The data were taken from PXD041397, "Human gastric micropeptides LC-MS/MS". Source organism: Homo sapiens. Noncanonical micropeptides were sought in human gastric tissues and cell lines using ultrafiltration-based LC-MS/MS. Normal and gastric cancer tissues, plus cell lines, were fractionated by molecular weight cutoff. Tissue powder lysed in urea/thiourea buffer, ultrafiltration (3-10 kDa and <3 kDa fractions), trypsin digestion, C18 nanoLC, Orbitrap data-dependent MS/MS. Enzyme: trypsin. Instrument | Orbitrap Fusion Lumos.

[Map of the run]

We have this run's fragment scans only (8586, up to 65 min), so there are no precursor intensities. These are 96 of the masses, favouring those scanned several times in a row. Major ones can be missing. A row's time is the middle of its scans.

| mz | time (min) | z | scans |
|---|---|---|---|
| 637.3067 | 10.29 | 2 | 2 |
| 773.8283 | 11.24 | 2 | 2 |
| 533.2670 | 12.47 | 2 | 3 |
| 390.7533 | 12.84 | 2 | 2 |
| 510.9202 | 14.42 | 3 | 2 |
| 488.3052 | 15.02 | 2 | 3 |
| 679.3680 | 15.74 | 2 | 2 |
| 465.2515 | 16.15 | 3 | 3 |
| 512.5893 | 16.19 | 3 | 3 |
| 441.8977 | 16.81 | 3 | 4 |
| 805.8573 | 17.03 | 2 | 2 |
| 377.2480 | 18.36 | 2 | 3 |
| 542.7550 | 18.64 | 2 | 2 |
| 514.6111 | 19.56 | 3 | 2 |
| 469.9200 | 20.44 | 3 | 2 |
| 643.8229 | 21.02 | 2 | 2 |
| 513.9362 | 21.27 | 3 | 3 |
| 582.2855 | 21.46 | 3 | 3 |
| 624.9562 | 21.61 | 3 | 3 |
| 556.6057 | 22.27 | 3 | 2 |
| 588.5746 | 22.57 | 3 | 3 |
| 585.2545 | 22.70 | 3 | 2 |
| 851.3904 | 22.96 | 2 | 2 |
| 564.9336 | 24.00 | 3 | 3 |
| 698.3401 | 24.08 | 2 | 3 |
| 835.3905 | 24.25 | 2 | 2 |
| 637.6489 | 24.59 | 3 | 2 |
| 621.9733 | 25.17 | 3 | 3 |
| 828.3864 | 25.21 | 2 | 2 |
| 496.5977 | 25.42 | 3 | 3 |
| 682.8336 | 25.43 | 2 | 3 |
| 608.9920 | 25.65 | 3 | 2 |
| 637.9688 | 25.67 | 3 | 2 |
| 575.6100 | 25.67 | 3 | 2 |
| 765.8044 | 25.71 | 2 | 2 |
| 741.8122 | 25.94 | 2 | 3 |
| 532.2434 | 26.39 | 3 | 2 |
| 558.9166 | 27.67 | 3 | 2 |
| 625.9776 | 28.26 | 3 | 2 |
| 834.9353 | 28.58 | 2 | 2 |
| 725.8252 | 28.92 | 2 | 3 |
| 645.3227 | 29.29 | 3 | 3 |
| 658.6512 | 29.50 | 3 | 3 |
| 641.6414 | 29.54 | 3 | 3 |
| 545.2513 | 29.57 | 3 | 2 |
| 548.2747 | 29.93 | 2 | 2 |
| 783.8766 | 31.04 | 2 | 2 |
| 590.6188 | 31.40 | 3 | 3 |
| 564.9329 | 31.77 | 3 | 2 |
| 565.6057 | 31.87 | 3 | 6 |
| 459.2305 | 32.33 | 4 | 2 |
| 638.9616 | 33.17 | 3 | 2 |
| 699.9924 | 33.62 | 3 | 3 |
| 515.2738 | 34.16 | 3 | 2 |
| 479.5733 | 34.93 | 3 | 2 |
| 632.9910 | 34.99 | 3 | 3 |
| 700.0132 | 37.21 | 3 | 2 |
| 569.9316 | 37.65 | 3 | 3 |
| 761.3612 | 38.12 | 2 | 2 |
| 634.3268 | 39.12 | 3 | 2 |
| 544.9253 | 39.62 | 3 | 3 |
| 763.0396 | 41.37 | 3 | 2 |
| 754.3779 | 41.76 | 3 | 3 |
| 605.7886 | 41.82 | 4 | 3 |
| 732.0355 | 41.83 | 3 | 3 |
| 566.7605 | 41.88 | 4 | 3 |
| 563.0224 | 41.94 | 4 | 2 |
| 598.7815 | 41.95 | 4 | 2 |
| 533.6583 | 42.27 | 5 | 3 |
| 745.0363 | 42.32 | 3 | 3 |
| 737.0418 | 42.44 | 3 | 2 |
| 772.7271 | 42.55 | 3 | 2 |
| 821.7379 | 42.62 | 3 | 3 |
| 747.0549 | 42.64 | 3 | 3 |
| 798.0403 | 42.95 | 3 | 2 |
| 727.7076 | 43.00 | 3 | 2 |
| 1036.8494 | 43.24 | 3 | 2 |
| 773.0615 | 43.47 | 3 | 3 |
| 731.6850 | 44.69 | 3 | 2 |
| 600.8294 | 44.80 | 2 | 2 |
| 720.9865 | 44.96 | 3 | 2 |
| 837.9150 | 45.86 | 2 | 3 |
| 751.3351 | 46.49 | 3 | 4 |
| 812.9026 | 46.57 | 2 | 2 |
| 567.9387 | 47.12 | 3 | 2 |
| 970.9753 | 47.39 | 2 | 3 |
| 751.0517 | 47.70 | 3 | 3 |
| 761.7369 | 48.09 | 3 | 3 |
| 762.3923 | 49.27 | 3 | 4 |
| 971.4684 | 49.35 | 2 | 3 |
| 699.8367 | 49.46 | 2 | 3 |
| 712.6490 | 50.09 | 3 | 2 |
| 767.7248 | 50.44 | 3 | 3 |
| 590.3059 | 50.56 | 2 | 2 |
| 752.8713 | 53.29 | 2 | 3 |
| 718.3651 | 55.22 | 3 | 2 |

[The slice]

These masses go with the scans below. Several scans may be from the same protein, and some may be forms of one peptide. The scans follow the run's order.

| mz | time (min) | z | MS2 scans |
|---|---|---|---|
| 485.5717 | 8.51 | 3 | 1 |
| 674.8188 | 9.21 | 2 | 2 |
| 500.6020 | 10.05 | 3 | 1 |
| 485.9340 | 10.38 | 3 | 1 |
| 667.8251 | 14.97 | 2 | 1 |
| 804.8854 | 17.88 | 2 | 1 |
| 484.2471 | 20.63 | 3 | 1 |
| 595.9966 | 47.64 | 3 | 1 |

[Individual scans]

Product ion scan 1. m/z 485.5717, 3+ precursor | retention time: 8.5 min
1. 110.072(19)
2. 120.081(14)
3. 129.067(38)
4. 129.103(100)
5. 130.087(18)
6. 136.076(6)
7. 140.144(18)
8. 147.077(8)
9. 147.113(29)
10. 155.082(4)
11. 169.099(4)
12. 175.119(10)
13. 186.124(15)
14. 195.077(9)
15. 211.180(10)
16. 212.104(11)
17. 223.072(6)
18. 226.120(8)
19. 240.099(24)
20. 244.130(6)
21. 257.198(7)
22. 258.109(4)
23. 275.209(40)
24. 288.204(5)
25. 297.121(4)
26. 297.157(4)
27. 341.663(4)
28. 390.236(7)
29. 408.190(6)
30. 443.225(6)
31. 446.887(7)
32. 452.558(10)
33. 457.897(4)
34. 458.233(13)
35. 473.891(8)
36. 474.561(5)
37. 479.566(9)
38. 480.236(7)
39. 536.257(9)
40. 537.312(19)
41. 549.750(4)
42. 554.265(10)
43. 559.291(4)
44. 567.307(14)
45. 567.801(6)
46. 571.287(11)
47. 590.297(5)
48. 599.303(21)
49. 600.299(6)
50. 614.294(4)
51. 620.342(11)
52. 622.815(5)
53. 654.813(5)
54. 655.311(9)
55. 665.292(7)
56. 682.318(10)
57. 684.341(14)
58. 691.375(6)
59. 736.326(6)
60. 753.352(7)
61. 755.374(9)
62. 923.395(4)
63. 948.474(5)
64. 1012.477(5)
Possible peptides:
1. EQGKEQAM(+15.99)FDKK	near certain, 99%
Annotation:
120.081	imm F
129.103	y1-18
130.087	y1-17
147.113	y1
240.099	b2-18
257.198	y2-18
258.109	b2
275.209	y2
297.121	b3-18
341.663	b6-18^2
390.236	y3
443.225	b4
479.566	parent-18^3
537.312	y4
554.265	b5-18
590.297	y10-18^2
599.303	y10^2
620.342	y5-64
654.813	y11-17^2
682.318	b6-18
684.341	y5
691.375	y6-64
753.352	b7-18
755.374	y6
948.474	y8-64
1012.477	y8

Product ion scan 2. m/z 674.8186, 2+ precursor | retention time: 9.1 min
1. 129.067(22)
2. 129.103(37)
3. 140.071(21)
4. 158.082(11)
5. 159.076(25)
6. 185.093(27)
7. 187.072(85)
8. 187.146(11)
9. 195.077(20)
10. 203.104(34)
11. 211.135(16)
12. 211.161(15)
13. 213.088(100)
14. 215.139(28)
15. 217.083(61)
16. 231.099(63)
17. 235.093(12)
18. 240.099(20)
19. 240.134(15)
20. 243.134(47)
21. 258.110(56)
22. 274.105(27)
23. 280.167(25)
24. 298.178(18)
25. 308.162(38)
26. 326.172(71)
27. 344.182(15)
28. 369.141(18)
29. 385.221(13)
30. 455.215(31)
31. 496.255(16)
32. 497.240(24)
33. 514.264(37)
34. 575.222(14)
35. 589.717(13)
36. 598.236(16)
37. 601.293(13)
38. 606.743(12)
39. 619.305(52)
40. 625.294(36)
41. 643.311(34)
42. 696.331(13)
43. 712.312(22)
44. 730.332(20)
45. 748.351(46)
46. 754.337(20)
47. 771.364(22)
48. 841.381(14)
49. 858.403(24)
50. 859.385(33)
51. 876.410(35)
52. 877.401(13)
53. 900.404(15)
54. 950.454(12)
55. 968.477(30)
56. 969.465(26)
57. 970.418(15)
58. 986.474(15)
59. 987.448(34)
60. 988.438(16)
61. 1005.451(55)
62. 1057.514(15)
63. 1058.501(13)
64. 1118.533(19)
Possible peptides:
1. ETIEQEKQAGES	near certain, 99%
Annotation:
129.067	internal-AG
159.076	internal-GE-28
187.072	internal-GE
187.146	internal-TI-28
203.104	a2
213.088	b2-18
215.139	internal-TI
217.083	y2-18
231.099	b2
235.093	y2
240.099	internal-EQ-18
243.134	internal-IE
258.110	internal-EQ
274.105	y3-18
326.172	b3-18
344.182	b3
385.221	internal-KQAG
455.215	b4-18
514.264	internal-QEKQ
601.293	b5
619.305	y6
712.312	b6-18
730.332	b6
748.351	y7
858.403	y8-18
859.385	y8-17
876.410	y8
968.477	b8-18
969.465	b8-17
986.474	b8
987.448	y9-18
988.438	y9-17
1005.451	y9
1057.514	b9
1118.533	y10

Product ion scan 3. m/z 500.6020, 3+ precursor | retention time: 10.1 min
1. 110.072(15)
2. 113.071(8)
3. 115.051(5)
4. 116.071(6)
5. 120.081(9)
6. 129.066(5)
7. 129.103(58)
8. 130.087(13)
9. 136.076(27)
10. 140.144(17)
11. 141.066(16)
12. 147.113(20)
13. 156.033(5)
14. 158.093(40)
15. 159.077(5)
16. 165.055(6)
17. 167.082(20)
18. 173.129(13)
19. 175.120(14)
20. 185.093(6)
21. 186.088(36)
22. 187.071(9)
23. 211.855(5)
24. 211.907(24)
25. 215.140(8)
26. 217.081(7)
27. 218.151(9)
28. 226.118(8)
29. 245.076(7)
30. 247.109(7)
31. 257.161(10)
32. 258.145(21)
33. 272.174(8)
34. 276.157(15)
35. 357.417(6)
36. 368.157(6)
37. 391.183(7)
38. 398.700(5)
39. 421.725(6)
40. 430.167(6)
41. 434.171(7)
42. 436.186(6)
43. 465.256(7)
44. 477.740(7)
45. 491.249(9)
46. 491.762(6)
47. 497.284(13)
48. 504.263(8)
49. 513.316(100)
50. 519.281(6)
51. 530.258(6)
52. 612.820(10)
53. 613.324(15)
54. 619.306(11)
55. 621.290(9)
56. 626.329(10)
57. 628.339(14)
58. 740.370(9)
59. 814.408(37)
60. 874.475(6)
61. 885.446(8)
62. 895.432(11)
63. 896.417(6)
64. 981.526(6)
Possible peptides:
1. (+26.02)-RGSIGENQIKDEK	likely, 70%
Annotation:
129.103	y1-18
130.087	y1-17
147.113	y1
258.145	y2-18
276.157	y2
391.183	y3
497.284	b5
519.281	y4
612.820	b11^2
613.324	b11^2 13C
626.329	b6
740.370	b7
874.475	y7
981.526	b9

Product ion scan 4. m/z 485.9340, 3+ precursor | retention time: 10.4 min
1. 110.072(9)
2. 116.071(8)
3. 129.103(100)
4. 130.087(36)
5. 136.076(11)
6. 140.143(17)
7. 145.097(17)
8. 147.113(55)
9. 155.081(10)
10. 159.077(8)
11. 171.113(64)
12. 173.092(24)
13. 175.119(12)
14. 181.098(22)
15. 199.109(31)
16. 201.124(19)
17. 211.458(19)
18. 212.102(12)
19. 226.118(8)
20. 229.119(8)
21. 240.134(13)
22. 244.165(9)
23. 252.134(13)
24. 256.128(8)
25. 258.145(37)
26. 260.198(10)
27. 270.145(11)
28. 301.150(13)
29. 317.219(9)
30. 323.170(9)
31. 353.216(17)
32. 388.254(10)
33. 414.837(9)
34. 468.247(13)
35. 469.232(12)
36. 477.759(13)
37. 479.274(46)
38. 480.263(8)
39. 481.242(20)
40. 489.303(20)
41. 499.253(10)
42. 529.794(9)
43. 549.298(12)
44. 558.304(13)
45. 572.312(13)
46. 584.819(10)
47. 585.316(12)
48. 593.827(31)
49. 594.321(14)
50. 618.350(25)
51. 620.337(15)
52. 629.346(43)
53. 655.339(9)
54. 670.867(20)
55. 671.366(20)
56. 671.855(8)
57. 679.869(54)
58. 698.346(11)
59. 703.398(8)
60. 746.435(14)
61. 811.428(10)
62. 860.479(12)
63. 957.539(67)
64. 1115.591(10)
Possible peptides:
1. PTAAGTPNKETAGLK	near certain, 99%
Annotation:
129.103	y1-18
130.087	y1-17
145.097	internal-TA-28
147.113	y1
155.081	internal-TA-18
159.077	internal-GT
171.113	a2
173.092	internal-TA
181.098	b2-18
199.109	b2
212.102	internal-PN
240.134	internal-KE-18
252.134	b3-18
256.128	internal-GTP
258.145	internal-KE
260.198	y2
270.145	b3
301.150	internal-TAAG
317.219	y3
323.170	b4-18
388.254	y4
479.274	y9^2
480.263	parent-17^3
481.242	b6-18
489.303	y5
499.253	b6
529.794	y10^2
549.298	y11-18^2
558.304	y11^2
584.819	y12-18^2
585.316	y12-17^2
593.827	y12^2
618.350	y6
620.337	y13-18^2
629.346	y13^2
655.339	b14^2
670.867	y14-18^2
671.366	y14-17^2
679.869	y14^2
746.435	y7
860.479	y8
957.539	y9
1115.591	y11

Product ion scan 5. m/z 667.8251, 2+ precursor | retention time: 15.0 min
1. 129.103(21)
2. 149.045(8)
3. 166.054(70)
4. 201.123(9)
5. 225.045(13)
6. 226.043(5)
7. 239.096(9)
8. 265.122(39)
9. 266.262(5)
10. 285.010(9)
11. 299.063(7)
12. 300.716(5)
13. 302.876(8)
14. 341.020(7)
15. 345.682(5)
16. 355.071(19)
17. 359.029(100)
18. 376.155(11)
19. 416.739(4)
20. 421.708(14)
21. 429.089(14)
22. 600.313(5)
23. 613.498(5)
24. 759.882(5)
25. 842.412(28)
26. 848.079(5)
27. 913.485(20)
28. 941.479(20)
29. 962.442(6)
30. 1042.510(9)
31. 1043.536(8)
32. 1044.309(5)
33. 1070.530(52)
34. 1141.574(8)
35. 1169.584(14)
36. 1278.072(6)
Possible peptides:
1. RGSIGENQVEVM(+15.99)	very likely, 90%
Annotation:
166.054	y1
201.123	y2-64
265.122	y2
376.155	y3-18
421.708	b8^2
600.313	b6
842.412	b8
913.485	a9
941.479	b9
1070.530	b10
1169.584	b11

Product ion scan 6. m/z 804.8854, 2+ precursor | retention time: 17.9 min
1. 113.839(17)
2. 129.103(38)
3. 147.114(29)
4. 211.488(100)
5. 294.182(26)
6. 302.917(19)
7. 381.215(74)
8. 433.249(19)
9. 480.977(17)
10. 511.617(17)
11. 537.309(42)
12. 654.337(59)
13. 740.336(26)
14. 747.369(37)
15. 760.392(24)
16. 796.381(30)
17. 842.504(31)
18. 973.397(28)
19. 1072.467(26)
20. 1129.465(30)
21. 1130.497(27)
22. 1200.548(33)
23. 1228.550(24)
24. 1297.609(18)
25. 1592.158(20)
Possible peptides:
1. DADSRNDQAVGVSFK	near certain, 99%
Annotation:
129.103	y1-18
147.114	y1
294.182	y2
381.215	y3
537.309	y5
654.337	y12^2
747.369	y14^2
796.381	parent-17^2
973.397	b9
1072.467	b10
1129.465	b11
1228.550	b12

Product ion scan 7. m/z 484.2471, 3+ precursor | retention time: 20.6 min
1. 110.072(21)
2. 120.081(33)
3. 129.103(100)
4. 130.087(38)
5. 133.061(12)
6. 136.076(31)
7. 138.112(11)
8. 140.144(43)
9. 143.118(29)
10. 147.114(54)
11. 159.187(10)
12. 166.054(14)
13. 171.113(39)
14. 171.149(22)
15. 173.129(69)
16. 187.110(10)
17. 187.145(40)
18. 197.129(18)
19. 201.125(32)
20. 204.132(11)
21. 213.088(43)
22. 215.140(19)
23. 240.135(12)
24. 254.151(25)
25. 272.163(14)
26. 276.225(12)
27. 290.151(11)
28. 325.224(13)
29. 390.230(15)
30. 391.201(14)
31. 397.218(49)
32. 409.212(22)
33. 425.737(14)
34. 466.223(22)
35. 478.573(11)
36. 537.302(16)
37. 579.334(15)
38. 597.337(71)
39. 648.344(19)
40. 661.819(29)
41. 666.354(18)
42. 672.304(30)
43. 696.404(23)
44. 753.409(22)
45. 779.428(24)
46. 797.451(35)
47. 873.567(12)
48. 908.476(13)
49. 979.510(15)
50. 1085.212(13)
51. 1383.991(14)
Possible peptides:
1. KPDMAEIEKFDK	near certain, 99%
Annotation:
120.081	imm F
129.103	y1-18
130.087	y1-17
147.114	y1
391.201	y3-18
409.212	y3
478.573	parent-17^3
537.302	y4
648.344	y5-18
661.819	y11^2
666.354	y5
672.304	b6
779.428	y6
908.476	y7
979.510	y8

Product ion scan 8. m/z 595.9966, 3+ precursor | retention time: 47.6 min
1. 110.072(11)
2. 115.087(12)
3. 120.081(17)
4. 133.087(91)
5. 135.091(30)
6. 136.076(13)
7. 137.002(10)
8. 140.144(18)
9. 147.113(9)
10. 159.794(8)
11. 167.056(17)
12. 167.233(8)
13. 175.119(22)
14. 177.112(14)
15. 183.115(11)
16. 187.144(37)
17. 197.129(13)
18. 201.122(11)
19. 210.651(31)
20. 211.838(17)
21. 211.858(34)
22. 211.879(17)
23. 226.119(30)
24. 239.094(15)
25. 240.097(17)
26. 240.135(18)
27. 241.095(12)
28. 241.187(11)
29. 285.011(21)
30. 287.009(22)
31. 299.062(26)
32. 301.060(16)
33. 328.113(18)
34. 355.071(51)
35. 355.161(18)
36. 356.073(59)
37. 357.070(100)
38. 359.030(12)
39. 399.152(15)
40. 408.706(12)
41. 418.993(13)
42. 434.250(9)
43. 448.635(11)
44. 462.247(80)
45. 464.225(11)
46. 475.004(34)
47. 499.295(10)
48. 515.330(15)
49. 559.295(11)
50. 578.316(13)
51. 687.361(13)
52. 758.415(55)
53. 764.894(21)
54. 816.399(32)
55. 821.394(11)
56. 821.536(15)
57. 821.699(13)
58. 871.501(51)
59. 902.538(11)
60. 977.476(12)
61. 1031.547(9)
Possible peptides:
1. (+26.02)-HQGLPQEVLNENLLR	very likely, 85%
Annotation:
110.072	imm H
175.119	y1
355.161	internal-PQE
408.706	b7^2
434.250	a4
462.247	b4
515.330	y4
559.295	b5
687.361	b6
758.415	y6
816.399	b7
871.501	y7

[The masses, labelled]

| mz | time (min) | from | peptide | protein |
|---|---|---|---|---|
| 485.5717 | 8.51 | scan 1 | EQGKEQAM(+15.99)FDKK | SYNM |
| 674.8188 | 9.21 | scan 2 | ETIEQEKQAGES | TMSB4X |
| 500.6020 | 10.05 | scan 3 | (+26.02)-RGSIGENQIKDEK (uncertain) | a variant or close relative of CALD1, if the peptide is right |
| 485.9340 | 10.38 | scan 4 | PTAAGTPNKETAGLK | CALD1 |
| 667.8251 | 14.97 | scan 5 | RGSIGENQVEVM(+15.99) | CALD1 |
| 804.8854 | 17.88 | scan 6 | DADSRNDQAVGVSFK | SYNM |
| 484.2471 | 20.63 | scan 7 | KPDMAEIEKFDK | TMSB4X |
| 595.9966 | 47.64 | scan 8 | (+26.02)-HQGLPQEVLNENLLR | CSN1S1 of Bos taurus, a contaminant |

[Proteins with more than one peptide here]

- Scans 1 and 6: 2 peptides of Synemin (SYNM, O15061). These scans cover residues 1492-1506 and 1518-1529 of its 1565 residues.
- Scans 2 and 7: 2 peptides of Thymosin beta-4 (TMSB4X, P62328). These scans cover residues 4-15 and 33-44 of its 44 residues.
- Scans 4 and 5: 2 peptides of Caldesmon (CALD1, Q05682). These scans cover residues 200-211 and 725-739 of its 793 residues. Scan 3 may belong here too.